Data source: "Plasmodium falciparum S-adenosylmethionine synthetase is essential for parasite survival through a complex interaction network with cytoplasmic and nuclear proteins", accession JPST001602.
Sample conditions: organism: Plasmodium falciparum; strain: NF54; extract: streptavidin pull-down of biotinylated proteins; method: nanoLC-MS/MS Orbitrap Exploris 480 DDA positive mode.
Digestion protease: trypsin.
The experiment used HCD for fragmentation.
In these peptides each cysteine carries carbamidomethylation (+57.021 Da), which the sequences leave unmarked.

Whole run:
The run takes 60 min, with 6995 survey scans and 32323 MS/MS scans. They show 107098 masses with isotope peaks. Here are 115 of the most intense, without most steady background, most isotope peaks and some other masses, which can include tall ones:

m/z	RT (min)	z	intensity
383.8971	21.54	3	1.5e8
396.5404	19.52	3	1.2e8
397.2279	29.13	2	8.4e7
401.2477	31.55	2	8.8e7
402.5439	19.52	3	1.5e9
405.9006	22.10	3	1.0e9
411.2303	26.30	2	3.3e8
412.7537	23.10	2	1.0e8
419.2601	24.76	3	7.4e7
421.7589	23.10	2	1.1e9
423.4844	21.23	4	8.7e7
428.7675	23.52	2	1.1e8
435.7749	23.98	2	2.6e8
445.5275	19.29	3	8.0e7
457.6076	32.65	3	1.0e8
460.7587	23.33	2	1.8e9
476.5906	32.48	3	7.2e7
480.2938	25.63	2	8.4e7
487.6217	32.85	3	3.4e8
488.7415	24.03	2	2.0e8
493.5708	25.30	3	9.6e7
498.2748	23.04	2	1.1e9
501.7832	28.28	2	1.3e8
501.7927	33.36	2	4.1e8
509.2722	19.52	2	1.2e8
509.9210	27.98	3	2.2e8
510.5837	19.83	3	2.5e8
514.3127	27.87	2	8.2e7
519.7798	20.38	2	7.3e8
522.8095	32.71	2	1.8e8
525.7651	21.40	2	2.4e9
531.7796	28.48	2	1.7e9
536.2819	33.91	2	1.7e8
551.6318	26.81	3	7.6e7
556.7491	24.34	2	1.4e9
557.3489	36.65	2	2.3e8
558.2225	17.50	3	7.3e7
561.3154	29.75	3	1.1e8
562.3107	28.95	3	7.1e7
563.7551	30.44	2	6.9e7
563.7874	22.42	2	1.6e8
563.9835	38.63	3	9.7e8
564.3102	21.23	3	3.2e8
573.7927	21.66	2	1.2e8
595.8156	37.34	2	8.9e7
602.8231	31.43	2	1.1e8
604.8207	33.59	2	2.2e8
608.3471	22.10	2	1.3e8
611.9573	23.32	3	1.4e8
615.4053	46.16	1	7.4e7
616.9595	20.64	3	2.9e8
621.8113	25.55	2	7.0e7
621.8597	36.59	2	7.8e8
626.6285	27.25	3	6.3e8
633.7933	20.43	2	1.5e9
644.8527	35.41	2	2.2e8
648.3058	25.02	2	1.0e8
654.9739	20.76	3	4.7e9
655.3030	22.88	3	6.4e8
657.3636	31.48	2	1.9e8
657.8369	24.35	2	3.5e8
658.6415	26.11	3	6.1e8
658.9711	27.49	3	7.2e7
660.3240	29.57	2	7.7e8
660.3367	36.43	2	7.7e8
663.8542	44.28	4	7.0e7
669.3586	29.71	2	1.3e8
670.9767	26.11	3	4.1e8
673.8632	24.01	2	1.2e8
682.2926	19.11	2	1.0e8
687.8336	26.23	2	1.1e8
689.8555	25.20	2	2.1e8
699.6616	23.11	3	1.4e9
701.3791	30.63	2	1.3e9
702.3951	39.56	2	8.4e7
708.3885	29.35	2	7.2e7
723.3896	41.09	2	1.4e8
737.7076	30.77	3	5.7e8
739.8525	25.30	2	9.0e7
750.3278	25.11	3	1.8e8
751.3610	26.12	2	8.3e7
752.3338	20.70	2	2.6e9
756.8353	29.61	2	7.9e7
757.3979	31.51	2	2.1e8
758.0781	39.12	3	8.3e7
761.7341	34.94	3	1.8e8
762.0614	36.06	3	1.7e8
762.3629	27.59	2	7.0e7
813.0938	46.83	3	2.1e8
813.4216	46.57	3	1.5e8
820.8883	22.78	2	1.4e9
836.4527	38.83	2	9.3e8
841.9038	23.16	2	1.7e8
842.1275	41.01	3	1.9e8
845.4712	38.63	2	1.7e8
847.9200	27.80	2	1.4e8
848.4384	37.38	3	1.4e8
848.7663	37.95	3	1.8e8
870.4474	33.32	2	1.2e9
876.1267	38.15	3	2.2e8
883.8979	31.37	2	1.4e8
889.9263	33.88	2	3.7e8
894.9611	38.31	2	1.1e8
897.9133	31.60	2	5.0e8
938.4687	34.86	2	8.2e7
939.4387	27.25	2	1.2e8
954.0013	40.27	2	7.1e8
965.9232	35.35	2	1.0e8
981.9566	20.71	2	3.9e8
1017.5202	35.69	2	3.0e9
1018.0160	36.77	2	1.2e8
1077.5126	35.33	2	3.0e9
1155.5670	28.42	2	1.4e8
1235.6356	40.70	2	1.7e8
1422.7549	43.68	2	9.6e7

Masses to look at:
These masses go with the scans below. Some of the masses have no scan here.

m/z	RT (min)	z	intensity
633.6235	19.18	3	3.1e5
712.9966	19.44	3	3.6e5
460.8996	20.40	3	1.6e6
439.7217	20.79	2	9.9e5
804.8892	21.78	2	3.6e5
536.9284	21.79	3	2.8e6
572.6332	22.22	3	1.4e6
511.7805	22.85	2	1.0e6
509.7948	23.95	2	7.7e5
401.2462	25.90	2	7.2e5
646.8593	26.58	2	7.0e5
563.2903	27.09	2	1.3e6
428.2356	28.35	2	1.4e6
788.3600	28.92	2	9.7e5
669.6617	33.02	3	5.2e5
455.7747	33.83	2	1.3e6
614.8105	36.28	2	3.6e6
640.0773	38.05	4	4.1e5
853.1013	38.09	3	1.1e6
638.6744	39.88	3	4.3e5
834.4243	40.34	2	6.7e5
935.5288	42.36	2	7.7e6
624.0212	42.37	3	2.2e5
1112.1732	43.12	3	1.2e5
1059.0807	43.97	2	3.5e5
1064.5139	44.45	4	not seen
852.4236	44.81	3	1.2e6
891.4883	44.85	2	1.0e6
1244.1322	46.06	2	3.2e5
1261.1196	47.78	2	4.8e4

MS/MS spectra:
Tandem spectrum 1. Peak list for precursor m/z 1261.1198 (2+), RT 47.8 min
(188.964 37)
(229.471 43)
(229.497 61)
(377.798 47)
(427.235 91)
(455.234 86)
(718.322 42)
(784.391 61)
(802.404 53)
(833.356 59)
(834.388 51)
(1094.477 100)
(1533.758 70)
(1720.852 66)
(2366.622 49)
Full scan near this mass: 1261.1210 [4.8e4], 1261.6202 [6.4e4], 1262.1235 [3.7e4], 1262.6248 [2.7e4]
Potential peptides: {"EPFVSELWINVINFNVEDDNK": "60%"}
Fragment annotation:
- y9, 1094.48
- b4-H2O, 455.23
- y13, 1533.76
- b7-H2O, 784.39
- y7, 833.36
- b7, 802.40

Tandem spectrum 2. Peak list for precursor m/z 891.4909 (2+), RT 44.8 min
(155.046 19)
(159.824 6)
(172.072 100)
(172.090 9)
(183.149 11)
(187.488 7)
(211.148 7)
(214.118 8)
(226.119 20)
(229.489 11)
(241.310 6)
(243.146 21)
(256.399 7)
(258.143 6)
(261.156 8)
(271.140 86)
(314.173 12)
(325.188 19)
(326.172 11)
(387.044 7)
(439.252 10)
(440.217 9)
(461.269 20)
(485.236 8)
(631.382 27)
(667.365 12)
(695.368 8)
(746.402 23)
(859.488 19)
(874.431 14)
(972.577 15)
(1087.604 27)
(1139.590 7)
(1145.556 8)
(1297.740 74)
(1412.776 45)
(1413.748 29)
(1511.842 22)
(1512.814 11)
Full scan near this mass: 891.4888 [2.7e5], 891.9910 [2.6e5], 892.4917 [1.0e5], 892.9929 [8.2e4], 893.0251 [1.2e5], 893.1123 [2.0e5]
Potential peptides: {"GNVVDPLDIIDGISLNK": "99%"}
Fragment annotation:
- b2, 172.07
- b3, 271.14
- y12, 1297.74
- y13, 1412.78
- y10, 1087.60
- y6, 631.38
- y7, 746.40
- y14, 1511.84
- a3, 243.15
- y4, 461.27
- y8, 859.49
- b2-NH3, 155.05
- y9, 972.58
- internal PLDIID, 667.37
- internal VVD, 314.17
- internal DPL, 326.17
- internal PLDI, 439.25
- b5, 485.24
- y2, 261.16
- b7, 695.37
- internal NV, 214.12
- internal GIS, 258.14

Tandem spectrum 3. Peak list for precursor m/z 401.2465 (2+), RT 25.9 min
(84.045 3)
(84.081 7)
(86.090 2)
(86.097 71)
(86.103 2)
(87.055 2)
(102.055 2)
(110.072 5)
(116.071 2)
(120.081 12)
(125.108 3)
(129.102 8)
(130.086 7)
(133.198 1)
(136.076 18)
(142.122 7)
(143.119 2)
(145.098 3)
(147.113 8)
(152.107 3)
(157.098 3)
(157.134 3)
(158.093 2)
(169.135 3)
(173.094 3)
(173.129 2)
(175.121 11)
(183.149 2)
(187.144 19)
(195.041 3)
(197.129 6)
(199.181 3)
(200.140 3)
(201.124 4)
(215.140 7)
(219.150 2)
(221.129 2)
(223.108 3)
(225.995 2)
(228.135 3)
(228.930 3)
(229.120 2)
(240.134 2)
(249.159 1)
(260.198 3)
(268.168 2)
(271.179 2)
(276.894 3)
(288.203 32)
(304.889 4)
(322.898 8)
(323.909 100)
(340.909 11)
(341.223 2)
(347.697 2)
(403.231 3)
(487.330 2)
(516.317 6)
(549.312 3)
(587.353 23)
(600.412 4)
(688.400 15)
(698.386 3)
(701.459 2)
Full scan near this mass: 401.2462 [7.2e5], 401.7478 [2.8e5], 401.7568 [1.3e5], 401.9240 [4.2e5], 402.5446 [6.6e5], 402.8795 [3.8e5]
Potential peptides: {"LTALDIR": "99%"}
Fragment annotation:
- L/I immonium, 86.10
- y2, 288.20
- y5, 587.35
- a2, 187.14
- y6, 688.40
- y1, 175.12
- b2, 215.14
- b2-H2O, 197.13
- y4, 516.32
- internal LD-CO, 201.12
- internal TA-CO, 145.10
- y3, 403.23
- internal TA, 173.09
- b3-H2O, 268.17
- internal LD, 229.12
- y2-NH3, 271.18
- y1-NH3, 158.09

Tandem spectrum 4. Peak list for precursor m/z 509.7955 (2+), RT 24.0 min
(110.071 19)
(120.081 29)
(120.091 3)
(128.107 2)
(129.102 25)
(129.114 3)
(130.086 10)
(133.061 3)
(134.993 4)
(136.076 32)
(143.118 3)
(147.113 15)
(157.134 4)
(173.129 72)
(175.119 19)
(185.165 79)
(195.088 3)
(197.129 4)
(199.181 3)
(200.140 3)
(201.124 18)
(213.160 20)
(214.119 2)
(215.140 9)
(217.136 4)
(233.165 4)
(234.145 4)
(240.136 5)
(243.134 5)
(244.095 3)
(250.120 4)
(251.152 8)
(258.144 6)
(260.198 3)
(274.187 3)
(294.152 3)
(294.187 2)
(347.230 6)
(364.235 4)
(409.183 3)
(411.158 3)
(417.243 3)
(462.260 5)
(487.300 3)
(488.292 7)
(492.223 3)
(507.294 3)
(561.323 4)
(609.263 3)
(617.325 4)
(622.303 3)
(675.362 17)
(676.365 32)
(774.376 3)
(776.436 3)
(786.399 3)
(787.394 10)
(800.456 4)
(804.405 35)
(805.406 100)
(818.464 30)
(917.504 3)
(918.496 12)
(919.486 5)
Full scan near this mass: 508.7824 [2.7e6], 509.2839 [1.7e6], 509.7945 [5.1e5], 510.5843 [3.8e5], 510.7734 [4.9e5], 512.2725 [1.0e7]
Potential peptides: {"TVGTVVDLSK": "99%"}
Fragment annotation:
- a2, 173.13
- y8, 818.46
- y1-H2O, 129.10
- b2, 201.12
- y1, 147.11
- y1-NH3, 130.09
- y3, 347.23
- b3, 258.14
- b3-H2O, 240.14
- y4, 462.26
- y5, 561.32
- y2, 234.15
- y8-H2O, 800.46

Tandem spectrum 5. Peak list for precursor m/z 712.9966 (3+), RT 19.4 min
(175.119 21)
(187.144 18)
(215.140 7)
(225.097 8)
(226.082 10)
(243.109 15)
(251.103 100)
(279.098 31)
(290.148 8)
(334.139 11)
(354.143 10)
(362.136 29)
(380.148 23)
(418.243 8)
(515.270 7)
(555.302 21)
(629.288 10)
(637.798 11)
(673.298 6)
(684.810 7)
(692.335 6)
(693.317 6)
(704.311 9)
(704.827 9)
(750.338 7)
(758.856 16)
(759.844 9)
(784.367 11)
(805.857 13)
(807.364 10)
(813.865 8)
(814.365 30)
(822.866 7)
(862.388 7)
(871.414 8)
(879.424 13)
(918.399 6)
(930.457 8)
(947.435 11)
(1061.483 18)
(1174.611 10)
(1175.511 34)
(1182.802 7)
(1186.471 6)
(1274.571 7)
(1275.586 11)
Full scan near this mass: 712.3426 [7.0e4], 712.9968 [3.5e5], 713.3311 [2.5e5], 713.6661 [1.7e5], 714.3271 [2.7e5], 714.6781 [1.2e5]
Potential peptides: {"DYTLQNQVNNYNDHKDR": "99%"}
Fragment annotation:
- a2, 251.10
- y9, 1175.51
- b2, 279.10
- y13-NH3^2, 814.37
- b3-H2O, 362.14
- b3, 380.15
- y1, 175.12
- y4, 555.30
- y8, 1061.48
- internal TL-CO, 187.14
- y12^2, 758.86
- internal QN, 243.11
- y14^2, 879.42
- y10^2, 637.80
- y6, 784.37
- y7, 947.44
- y10-NH3^2, 629.29
- y2, 290.15
- y3, 418.24
- y13-H2O^2, 813.87
- y10, 1274.57
- y13^2, 822.87
- internal TL, 215.14
- y12-NH3^2, 750.34
- y11-NH3^2, 693.32

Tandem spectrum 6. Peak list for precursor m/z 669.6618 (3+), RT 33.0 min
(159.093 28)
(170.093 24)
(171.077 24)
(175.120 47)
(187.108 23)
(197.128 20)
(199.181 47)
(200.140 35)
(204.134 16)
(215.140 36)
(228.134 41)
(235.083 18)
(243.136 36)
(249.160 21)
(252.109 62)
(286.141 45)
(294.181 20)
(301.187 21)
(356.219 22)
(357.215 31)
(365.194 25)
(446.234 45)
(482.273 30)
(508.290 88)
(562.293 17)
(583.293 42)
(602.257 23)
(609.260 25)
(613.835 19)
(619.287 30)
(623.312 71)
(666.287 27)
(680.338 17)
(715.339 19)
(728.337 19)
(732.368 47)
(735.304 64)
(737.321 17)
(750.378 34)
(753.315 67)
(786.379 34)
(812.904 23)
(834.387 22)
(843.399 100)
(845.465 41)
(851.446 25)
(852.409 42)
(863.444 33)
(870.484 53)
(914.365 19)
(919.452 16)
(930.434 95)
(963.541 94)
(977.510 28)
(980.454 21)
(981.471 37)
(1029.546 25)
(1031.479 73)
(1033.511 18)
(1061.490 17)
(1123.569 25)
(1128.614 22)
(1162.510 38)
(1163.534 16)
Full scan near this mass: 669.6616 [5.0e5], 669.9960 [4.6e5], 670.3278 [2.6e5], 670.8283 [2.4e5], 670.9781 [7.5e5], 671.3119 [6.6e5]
Potential peptides: {"DKFNNILMTSGYDGYIR": "99%"}
Fragment annotation:
- y7, 843.40
- y8, 930.43
- y4, 508.29
- y9, 1031.48
- y5, 623.31
- b6, 732.37
- y1, 175.12
- b7, 845.47
- y10, 1162.51
- y6, 786.38
- b5, 619.29
- b5-NH3, 602.26
- b6-NH3, 715.34
Further peaks fit a co-eluting peptide: LGDVGMAELCPGLLHPSSR (3+, m/z 670.34): b3 286.14, y4 446.23, y5 583.29, y9 963.54, y10 1123.57

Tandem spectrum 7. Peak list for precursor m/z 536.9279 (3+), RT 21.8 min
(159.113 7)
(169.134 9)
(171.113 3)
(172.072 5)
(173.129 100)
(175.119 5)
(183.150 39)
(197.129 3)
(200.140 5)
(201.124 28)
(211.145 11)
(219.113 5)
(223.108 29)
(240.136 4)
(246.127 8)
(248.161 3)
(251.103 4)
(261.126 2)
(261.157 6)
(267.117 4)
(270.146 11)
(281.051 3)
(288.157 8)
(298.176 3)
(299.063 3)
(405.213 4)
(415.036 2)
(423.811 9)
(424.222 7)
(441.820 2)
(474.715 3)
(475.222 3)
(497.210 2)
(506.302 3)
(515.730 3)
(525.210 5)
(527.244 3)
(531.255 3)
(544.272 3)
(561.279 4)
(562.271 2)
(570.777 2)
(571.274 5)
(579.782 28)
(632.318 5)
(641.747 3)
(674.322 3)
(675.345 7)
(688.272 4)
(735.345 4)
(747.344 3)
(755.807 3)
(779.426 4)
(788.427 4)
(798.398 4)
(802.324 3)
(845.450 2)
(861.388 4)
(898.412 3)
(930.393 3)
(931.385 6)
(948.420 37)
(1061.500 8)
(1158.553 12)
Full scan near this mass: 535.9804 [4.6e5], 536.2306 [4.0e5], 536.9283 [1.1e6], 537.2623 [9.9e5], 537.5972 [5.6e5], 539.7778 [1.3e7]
Potential peptides: {"SLSYPISNDAHYNK": "99%"}
Fragment annotation:
- a2, 173.13
- internal PI-CO, 183.15
- y8, 948.42
- internal SY-CO, 223.11
- y10^2, 579.78
- b2, 201.12
- y10, 1158.55
- b3-H2O, 270.15
- internal PI, 211.15
- b3, 288.16
- y9, 1061.50
- y3, 424.22
- y2, 261.16
- y8-NH3, 931.39
- y5, 632.32
- y10-NH3^2, 571.27
- y7, 861.39
- y4, 561.28
- internal SY, 251.10
- y9^2, 531.26
- internal PIS, 298.18
- y6, 747.34
- y8^2, 474.72
- internal PISND, 527.24
- internal YP, 261.13
- y10-H2O^2, 570.78

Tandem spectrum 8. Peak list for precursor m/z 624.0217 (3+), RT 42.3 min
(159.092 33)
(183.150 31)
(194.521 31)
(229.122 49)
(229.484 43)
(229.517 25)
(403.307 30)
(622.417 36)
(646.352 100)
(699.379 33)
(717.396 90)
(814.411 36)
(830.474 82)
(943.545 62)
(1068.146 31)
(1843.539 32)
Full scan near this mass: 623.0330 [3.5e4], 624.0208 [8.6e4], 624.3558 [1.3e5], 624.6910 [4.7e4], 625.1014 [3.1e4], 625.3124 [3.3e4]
Potential peptides: {"IDPLFNNIIIAGINSQK": "90%"}
Fragment annotation:
- y6, 646.35
- y7, 717.40
- y8, 830.47
- y9, 943.55
- b2, 229.12
- b7, 814.41
- y7-H2O, 699.38

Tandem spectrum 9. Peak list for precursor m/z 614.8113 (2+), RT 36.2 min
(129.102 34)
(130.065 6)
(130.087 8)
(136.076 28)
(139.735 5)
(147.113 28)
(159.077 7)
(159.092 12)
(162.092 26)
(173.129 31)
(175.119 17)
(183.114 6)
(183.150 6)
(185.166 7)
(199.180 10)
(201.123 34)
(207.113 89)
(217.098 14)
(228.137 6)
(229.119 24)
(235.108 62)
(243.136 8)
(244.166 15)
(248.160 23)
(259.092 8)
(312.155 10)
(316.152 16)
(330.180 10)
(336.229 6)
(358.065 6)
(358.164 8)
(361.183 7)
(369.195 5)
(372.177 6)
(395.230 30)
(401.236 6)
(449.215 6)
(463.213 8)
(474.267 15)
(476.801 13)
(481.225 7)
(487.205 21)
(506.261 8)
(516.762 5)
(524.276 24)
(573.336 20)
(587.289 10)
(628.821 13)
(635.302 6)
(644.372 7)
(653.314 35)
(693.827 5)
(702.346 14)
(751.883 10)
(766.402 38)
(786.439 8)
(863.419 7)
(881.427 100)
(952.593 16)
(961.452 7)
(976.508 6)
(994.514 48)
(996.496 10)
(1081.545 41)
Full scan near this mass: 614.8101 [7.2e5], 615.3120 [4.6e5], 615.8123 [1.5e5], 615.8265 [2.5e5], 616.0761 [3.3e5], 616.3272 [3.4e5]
Potential peptides: {"FSIDIEEFTK": "99%"}
Fragment annotation:
- y7, 881.43
- a2, 207.11
- b2, 235.11
- y8, 994.51
- y9, 1081.55
- y6, 766.40
- y5, 653.31
- y1-H2O, 129.10
- internal SI, 201.12
- internal SI-CO, 173.13
- y3, 395.23
- y1, 147.11
- internal ID, 229.12
- y4, 524.28
- y2, 248.16
- internal DIEE, 487.21
- internal SID, 316.15
- b2-H2O, 217.10
- b3-H2O, 330.18
- internal IE, 243.14
- internal EE, 259.09
- internal DIE, 358.16
- y1-NH3, 130.09
- y4-H2O, 506.26
- y7-H2O, 863.42
- internal SI-H2O, 183.11
- y5-H2O, 635.30
- y8-H2O, 976.51
- internal IEE, 372.18

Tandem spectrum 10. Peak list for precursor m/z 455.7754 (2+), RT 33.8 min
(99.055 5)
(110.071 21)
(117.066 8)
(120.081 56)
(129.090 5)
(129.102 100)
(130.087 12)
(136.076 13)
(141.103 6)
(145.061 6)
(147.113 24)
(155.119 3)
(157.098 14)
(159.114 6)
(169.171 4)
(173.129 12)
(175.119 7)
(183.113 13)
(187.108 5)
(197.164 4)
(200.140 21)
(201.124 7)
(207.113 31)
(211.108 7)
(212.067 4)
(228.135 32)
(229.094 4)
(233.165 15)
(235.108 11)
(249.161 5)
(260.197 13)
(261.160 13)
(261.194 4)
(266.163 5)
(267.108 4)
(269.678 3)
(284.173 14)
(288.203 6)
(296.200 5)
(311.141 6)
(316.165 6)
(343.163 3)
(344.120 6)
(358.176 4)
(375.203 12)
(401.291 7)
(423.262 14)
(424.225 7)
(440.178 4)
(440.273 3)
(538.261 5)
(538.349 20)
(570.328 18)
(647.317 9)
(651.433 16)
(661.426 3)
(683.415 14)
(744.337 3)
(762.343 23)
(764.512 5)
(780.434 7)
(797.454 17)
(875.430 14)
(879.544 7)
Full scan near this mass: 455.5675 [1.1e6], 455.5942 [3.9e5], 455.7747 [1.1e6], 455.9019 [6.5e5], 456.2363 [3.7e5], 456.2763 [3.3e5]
Potential peptides: {"INIFYIK": "99%"}
Fragment annotation:
- y1-H2O, 129.10
- F immonium, 120.08
- b2, 228.14
- y1, 147.11
- a2, 200.14
- y4, 570.33
- y6, 797.45
- y3, 423.26
- y5, 683.42
- Y immonium, 136.08
- y2, 260.20
- y1-NH3, 130.09
- internal NIF, 375.20
- b2-NH3, 211.11
- y6-NH3, 780.43
- internal IFY, 424.23
Further peaks fit a co-eluting peptide: GSLNNDIIHLLR (3+, m/z 455.59): b2 145.06, y1 175.12, y2 288.20, y3 401.29, y4 538.35, y5 651.43, y6 764.51, y7 879.54

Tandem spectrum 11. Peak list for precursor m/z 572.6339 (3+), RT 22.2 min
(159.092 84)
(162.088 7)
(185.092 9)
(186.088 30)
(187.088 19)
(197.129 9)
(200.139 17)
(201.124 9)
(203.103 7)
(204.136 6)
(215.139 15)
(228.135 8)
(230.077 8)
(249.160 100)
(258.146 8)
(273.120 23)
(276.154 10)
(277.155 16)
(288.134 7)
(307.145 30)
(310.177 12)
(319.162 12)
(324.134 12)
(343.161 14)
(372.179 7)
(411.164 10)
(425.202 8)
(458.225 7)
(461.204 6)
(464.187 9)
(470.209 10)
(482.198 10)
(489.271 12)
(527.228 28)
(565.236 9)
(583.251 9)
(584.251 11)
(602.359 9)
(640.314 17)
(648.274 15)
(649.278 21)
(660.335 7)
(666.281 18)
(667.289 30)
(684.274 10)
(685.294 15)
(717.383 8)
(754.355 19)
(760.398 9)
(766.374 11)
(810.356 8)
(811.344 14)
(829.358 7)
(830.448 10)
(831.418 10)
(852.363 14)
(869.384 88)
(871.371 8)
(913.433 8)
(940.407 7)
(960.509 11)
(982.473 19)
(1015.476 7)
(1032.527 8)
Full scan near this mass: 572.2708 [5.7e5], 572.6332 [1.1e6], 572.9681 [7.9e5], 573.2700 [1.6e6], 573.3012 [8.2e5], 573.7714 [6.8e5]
Potential peptides: {"AKEELISNNDINVEK": "90%"}
Fragment annotation:
- b9-NH3, 982.47
- b2, 200.14
- b5-H2O^2, 277.16
- y4, 489.27
- y7, 831.42
- y2, 276.15
- y5, 602.36
- y6, 717.38
- y2-H2O, 258.15
- b4, 458.23
- y9-NH3, 1015.48

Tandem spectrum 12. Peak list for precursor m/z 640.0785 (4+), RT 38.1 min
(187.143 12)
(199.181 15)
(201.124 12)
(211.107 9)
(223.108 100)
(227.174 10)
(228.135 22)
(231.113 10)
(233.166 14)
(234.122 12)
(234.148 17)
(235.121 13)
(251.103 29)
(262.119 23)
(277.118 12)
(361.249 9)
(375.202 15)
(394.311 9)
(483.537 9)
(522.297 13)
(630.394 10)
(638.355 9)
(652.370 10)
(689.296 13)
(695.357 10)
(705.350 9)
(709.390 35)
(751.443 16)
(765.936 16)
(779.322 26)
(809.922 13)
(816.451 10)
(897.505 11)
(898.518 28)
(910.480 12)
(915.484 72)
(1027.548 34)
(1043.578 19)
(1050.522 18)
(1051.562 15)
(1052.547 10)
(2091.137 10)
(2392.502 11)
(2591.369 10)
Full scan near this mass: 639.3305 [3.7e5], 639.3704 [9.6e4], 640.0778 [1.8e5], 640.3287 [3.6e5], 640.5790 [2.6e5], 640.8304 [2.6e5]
Potential peptides: {"DKNEYEFTLNFLKPINVEESK": "90%"}
Fragment annotation:
- y8, 915.48
- y12^2, 709.39
- y17-NH3^2, 1027.55
- b6, 779.32
- y9, 1043.58
- y2, 234.15
- y13^2, 765.94
- internal LNF, 375.20
- y9^2, 522.30
- y11^2, 652.37
- y14^2, 816.45
- y6, 705.35

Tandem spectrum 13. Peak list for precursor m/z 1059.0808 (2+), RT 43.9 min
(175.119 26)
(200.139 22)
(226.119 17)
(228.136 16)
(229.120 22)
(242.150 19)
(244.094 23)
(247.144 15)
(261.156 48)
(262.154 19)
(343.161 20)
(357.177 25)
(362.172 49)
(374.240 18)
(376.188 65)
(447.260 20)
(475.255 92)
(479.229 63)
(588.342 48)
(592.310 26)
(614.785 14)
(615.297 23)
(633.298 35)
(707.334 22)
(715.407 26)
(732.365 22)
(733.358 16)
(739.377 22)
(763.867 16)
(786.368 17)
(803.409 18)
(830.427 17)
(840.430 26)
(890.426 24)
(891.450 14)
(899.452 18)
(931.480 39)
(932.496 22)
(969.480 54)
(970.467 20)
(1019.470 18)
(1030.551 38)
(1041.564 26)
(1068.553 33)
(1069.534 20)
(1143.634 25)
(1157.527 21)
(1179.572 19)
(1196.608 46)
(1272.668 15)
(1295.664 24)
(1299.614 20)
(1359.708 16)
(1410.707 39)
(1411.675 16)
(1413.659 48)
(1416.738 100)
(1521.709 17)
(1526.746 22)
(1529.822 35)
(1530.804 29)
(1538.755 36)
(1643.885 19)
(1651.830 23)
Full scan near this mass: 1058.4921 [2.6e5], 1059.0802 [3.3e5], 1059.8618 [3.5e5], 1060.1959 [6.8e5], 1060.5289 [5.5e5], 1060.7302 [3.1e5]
Potential peptides: {"IDFVLIGSEIVTDNGGIINK": "99%"}
Fragment annotation:
- y14, 1416.74
- b4, 475.26
- b3, 376.19
- internal DFV, 362.17
- b5, 588.34
- y2, 261.16
- y9, 931.48
- y10, 1030.55
- y15, 1529.82
- y7, 715.41
- y11, 1143.63
- b2, 229.12
- a4, 447.26
- y3, 374.24
- y8, 830.43
- internal GGI, 228.14
- y13, 1359.71
- y12, 1272.67
Further peaks fit a co-eluting peptide: IKEEDGNIEEAANILQDVQVETFISMNK (3+, m/z 1059.86): y4 479.23, y5 592.31, b5 615.30, y6 739.38, b7 786.37, y7 840.43, b8 899.45, b10 1157.53, y11 1295.66, y13 1538.76, y14 1651.83

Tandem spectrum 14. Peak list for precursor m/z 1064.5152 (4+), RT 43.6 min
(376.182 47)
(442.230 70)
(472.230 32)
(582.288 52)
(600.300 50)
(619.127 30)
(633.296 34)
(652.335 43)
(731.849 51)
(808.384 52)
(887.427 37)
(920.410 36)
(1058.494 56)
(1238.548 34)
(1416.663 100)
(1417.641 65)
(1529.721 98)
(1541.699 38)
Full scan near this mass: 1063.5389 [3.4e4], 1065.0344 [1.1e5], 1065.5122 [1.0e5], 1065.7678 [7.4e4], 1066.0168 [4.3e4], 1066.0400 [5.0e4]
Potential peptides: no reliable match

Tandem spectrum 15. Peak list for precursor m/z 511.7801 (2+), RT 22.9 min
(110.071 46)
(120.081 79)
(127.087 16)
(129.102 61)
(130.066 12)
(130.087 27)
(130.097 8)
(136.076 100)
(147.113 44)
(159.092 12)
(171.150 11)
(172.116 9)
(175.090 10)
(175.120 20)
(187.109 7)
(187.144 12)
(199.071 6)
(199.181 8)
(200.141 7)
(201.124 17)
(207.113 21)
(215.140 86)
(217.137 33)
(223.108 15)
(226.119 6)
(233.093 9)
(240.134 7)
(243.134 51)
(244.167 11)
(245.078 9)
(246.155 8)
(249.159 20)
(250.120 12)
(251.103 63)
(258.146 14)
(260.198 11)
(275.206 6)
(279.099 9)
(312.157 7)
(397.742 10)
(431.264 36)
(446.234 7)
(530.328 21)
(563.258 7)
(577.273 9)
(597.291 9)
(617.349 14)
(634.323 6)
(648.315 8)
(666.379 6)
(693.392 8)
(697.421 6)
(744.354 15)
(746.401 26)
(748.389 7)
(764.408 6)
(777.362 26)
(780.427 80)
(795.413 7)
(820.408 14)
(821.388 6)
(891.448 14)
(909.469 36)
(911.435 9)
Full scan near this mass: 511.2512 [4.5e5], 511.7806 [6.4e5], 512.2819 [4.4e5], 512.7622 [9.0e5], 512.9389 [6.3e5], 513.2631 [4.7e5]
Potential peptides: {"IESYVGNLK": "99%"}
Fragment annotation:
- Y immonium, 136.08
- a2, 215.14
- y7, 780.43
- internal SY, 251.10
- y1-H2O, 129.10
- b2, 243.13
- y1, 147.11
- y8, 909.47
- y4, 431.26
- y1-NH3, 130.09
- y5, 530.33
- internal SY-CO, 223.11
- y8-H2O, 891.45
- y2, 260.20
- internal SY-H2O, 233.09
- y6, 693.39
- y8-H2O^2, 446.23
- b3-H2O, 312.16

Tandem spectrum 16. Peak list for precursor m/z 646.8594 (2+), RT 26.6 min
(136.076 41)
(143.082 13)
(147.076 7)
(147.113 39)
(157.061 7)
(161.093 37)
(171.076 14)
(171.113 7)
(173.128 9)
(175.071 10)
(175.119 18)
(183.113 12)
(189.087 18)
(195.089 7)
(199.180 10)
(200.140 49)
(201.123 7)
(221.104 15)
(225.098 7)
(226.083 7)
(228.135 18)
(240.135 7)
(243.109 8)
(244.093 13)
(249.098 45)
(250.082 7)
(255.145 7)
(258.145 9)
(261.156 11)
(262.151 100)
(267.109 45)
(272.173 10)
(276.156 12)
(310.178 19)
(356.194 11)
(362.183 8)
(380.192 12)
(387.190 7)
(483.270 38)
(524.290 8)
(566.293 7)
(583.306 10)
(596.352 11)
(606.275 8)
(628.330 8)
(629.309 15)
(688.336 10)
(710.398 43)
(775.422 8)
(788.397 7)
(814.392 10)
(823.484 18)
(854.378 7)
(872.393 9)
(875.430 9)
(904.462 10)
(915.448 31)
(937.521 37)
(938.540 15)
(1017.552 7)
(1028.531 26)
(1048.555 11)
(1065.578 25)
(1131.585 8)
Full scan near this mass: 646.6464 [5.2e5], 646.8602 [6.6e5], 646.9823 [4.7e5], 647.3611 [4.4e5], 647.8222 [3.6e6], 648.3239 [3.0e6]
Potential peptides: {"NLQNINLPNPR": "99%"}
Fragment annotation:
- a2, 200.14
- y6, 710.40
- y4, 483.27
- y8, 937.52
- y9, 1065.58
- b2, 228.14
- y7, 823.48
- y1, 175.12
- b3, 356.19
- y5, 596.35
- y9-NH3, 1048.56
- y2, 272.17
- b5-NH3, 566.29
- y2-NH3, 255.15

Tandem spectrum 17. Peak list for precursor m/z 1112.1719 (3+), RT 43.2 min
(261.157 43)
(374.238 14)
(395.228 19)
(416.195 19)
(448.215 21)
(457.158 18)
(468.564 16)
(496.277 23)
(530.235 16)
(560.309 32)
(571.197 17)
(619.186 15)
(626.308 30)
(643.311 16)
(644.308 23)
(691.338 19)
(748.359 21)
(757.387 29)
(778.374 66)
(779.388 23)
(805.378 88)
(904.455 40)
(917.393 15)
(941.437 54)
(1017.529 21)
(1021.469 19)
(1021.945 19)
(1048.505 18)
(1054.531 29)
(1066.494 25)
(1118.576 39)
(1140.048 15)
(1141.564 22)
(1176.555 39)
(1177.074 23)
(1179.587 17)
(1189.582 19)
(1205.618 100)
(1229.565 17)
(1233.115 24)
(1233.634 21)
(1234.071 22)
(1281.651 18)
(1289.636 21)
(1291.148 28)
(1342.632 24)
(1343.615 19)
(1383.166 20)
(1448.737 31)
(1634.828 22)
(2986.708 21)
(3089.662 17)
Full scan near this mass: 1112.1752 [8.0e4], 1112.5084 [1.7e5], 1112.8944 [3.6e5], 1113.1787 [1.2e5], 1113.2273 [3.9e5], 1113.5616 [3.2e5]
Potential peptides: {"NIYGLMSTWINPDDENENSSLYSMDALNK": "90%"}
Fragment annotation:
- y7, 778.37
- y8, 941.44
- y2, 261.16
- y5, 560.31
- y9, 1054.53
- b9, 1066.49
- y12, 1342.63
- b7, 779.39
- y10, 1141.56
- b4, 448.22
- y6, 691.34
- internal PDDE, 457.16
- b9-H2O, 1048.51
- internal PDDEN, 571.20
- b10, 1179.59
- y3, 374.24

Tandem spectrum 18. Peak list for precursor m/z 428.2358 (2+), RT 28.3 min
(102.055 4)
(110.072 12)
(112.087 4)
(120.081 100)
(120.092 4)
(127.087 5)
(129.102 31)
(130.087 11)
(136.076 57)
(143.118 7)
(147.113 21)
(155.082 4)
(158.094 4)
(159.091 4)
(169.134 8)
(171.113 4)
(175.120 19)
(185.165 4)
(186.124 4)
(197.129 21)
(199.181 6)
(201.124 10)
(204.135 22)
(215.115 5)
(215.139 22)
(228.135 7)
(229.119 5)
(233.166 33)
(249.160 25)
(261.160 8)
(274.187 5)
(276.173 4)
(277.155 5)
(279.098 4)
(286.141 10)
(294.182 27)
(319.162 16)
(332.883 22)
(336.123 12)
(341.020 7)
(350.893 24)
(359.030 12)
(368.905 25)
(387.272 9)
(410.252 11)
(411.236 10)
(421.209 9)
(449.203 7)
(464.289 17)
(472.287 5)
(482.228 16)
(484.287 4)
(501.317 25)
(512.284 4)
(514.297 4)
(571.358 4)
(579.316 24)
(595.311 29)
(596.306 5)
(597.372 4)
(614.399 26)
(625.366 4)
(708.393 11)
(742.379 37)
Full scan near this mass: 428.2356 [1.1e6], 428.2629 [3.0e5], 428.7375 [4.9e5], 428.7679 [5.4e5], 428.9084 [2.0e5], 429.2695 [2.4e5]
Potential peptides: {"IYDGLFK": "80%", "FLLYDGK": "10%"}
Fragment annotation for the first candidate:
- F immonium, 120.08
- Y immonium, 136.08
- y6, 742.38
- y1-H2O, 129.10
- y2, 294.18
- a2, 249.16
- y5, 579.32
- y1, 147.11
- y4, 464.29
- internal YDG, 336.12
- y1-NH3, 130.09
- internal DGL, 286.14
- a4, 421.21
- b4, 449.20
- b2, 277.16
- y2-H2O, 276.17

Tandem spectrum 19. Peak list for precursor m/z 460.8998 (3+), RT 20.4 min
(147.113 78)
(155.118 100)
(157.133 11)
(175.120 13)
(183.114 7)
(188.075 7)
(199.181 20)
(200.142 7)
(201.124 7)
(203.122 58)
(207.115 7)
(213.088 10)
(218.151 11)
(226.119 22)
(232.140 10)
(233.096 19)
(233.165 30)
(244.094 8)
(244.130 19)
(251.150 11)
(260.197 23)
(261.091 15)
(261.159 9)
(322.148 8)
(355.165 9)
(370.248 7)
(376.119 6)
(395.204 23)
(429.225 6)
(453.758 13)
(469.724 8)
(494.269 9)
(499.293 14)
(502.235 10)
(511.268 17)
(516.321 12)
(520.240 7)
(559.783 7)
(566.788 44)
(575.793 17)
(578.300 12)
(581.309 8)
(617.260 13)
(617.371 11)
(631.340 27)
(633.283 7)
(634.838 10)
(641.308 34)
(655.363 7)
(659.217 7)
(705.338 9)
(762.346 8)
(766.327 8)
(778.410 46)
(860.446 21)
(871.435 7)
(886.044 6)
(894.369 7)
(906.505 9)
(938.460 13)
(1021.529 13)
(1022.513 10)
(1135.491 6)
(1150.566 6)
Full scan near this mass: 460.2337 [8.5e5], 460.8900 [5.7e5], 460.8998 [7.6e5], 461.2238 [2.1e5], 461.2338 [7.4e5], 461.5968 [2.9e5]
Potential peptides: {"VMEDKFDQQIK": "99%"}
Fragment annotation:
- y1, 147.11
- a2, 203.12
- y6, 778.41
- y9-H2O^2, 566.79
- y10^2, 641.31
- y5, 631.34
- y2, 260.20
- internal ME-CO, 233.10
- internal DK, 244.13
- y8^2, 511.27
- y9^2, 575.79
- internal ME, 261.09
- y4-NH3, 499.29
- y8, 1021.53
- y7^2, 453.76
- y4, 516.32
- y7, 906.51
- internal DQ, 244.09
- internal EDKF, 520.24
- y3-H2O, 370.25
- internal MED, 376.12
- y9, 1150.57

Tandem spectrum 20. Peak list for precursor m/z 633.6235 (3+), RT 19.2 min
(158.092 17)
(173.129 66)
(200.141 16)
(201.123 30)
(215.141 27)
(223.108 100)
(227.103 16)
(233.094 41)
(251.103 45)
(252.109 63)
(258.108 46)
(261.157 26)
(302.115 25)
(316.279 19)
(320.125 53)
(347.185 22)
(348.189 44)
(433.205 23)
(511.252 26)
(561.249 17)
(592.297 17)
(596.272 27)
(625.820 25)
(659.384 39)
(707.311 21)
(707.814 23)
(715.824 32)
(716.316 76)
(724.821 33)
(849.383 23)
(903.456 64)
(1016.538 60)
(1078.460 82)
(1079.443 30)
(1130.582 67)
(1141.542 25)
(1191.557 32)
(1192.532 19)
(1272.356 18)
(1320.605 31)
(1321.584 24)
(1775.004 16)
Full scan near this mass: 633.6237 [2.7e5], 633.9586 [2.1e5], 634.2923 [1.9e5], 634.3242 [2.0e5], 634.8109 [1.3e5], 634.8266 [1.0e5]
Potential peptides: {"YSSIQEINDNSHYSNK": "99%"}
Fragment annotation:
- a2, 223.11
- y9, 1078.46
- y12-NH3^2, 716.32
- internal SI-CO, 173.13
- b3-H2O, 320.13
- internal QE, 258.11
- b2, 251.10
- y3, 348.19
- b2-H2O, 233.09
- y12^2, 724.82
- y12-H2O^2, 715.82
- y10, 1191.56
- y11, 1320.61
- internal SI, 201.12
- y10^2, 596.27
- y2, 261.16
- y4, 511.25
- b4-H2O, 433.21
- y7, 849.38

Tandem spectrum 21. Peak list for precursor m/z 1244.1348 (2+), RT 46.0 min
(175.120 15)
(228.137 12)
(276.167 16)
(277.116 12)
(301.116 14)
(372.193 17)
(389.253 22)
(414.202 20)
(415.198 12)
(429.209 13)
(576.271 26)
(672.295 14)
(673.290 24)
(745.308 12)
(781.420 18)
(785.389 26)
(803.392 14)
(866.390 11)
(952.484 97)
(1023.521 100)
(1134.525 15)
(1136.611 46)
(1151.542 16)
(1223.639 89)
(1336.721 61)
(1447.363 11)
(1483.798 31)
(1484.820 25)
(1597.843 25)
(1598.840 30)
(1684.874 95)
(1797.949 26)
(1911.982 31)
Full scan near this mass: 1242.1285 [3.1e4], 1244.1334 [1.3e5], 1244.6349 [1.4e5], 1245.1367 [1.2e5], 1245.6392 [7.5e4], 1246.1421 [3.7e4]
Potential peptides: {"EFLGENISNFLSLAGNTYQLTR": "99%"}
Fragment annotation:
- y9, 1023.52
- y8, 952.48
- y15, 1684.87
- y11, 1223.64
- y12, 1336.72
- y10, 1136.61
- y13, 1483.80
- y17, 1911.98
- y14 iso1, 1598.84
- b7-H2O, 785.39
- y16, 1797.95
- b5, 576.27
- y14, 1597.84
- b6-NH3, 673.29
- y3, 389.25
- internal LGEN, 414.20
- y6, 781.42
- b3-H2O, 372.19
- y2, 276.17
- b10, 1151.54
- y1, 175.12
- b10-NH3, 1134.53
- b6-H2O, 672.30
- b7, 803.39
- internal GEN, 301.12
- b4-H2O, 429.21
- b2, 277.12
- internal NI, 228.14

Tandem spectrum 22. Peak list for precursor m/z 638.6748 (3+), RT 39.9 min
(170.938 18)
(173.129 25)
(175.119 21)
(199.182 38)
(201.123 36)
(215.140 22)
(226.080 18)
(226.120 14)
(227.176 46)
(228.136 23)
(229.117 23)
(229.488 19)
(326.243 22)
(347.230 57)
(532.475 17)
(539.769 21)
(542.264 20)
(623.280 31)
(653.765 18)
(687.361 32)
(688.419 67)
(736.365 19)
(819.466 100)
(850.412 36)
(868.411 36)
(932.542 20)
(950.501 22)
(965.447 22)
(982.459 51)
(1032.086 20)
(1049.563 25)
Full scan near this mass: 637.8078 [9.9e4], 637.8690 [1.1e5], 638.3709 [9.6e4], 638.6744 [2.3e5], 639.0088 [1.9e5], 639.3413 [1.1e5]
Potential peptides: {"EVHTSSLNNLMDIISIK": "90%"}
Fragment annotation:
- y7, 819.47
- y6, 688.42
- y3, 347.23
- b9, 982.46
- internal II, 227.18
- a2, 201.12
- b8-H2O, 850.41
- b8, 868.41
- b6-H2O, 623.28
- b2, 229.12
- internal LN, 228.14
- b9-NH3, 965.45
- b10-NH3^2, 539.77
- y8, 932.54
- b7-H2O, 736.37

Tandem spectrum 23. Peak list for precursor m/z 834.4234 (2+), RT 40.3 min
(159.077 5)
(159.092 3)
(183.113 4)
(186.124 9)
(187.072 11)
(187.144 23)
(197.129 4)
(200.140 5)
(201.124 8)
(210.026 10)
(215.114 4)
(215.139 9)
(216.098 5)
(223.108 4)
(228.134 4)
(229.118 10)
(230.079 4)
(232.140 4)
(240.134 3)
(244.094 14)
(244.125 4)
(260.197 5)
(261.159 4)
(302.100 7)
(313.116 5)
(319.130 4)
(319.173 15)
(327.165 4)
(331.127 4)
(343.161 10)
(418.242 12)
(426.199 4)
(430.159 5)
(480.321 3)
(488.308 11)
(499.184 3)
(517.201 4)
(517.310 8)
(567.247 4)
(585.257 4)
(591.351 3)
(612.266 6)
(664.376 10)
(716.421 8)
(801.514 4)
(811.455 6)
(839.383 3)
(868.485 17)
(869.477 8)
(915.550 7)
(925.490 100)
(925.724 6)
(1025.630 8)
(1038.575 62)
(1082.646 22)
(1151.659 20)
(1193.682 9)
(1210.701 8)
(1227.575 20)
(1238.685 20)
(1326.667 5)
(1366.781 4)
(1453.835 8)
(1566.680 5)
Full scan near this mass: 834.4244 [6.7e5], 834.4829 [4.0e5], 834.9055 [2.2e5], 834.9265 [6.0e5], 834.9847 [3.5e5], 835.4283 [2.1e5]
Potential peptides: {"GEDQSLLGGFFVVSGR": "99%"}
Fragment annotation:
- y9, 925.49
- y10, 1038.58
- y11, 1151.66
- y12, 1238.69
- y3, 319.17
- internal DQ, 244.09
- y4, 418.24
- b2, 187.07
- y6, 664.38
- y5, 517.31
- internal SL, 201.12
- b3, 302.10
- y7, 811.46
- b6-H2O, 612.27
- internal QS, 216.10
- b4, 430.16
- internal DQS-H2O, 313.12
- a2, 159.08
- y2, 232.14
- y2-NH3, 215.11
- internal LGG, 228.13
- internal DQS, 331.13
- internal SL-H2O, 183.11
- b9-H2O, 839.38
- b5-H2O, 499.18
Further peaks fit a co-eluting peptide: TISGVQGPLVIIEDVK (2+, m/z 834.49): b2 215.14, y6 716.42, y9 1025.63, y10 1082.65, y11 1210.70, y14 1453.84

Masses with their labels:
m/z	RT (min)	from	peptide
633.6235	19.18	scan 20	YSSIQEINDNSHYSNK
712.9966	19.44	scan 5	DYTLQNQVNNYNDHKDR
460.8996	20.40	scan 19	VMEDKFDQQIK
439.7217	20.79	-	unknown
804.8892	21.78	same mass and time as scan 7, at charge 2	SLSYPISNDAHYNK
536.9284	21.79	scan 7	SLSYPISNDAHYNK
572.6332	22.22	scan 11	AKEELISNNDINVEK
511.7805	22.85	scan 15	IESYVGNLK
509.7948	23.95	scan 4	TVGTVVDLSK
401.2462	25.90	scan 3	LTALDIR
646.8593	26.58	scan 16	NLQNINLPNPR
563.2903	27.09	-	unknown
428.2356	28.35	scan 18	IYDGLFK (uncertain)
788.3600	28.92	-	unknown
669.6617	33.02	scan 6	DKFNNILMTSGYDGYIR
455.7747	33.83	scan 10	INIFYIK
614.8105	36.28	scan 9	FSIDIEEFTK
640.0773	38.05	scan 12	DKNEYEFTLNFLKPINVEESK
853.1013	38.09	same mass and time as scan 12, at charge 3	DKNEYEFTLNFLKPINVEESK
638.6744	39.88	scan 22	EVHTSSLNNLMDIISIK
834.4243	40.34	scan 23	GEDQSLLGGFFVVSGR
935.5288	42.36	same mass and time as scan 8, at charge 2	IDPLFNNIIIAGINSQK
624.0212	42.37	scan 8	IDPLFNNIIIAGINSQK
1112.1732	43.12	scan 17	NIYGLMSTWINPDDENENSSLYSMDALNK
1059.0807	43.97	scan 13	IDFVLIGSEIVTDNGGIINK
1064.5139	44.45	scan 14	unknown
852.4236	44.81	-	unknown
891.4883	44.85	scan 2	GNVVDPLDIIDGISLNK
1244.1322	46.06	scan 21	EFLGENISNFLSLAGNTYQLTR
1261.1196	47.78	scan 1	EPFVSELWINVINFNVEDDNK (uncertain)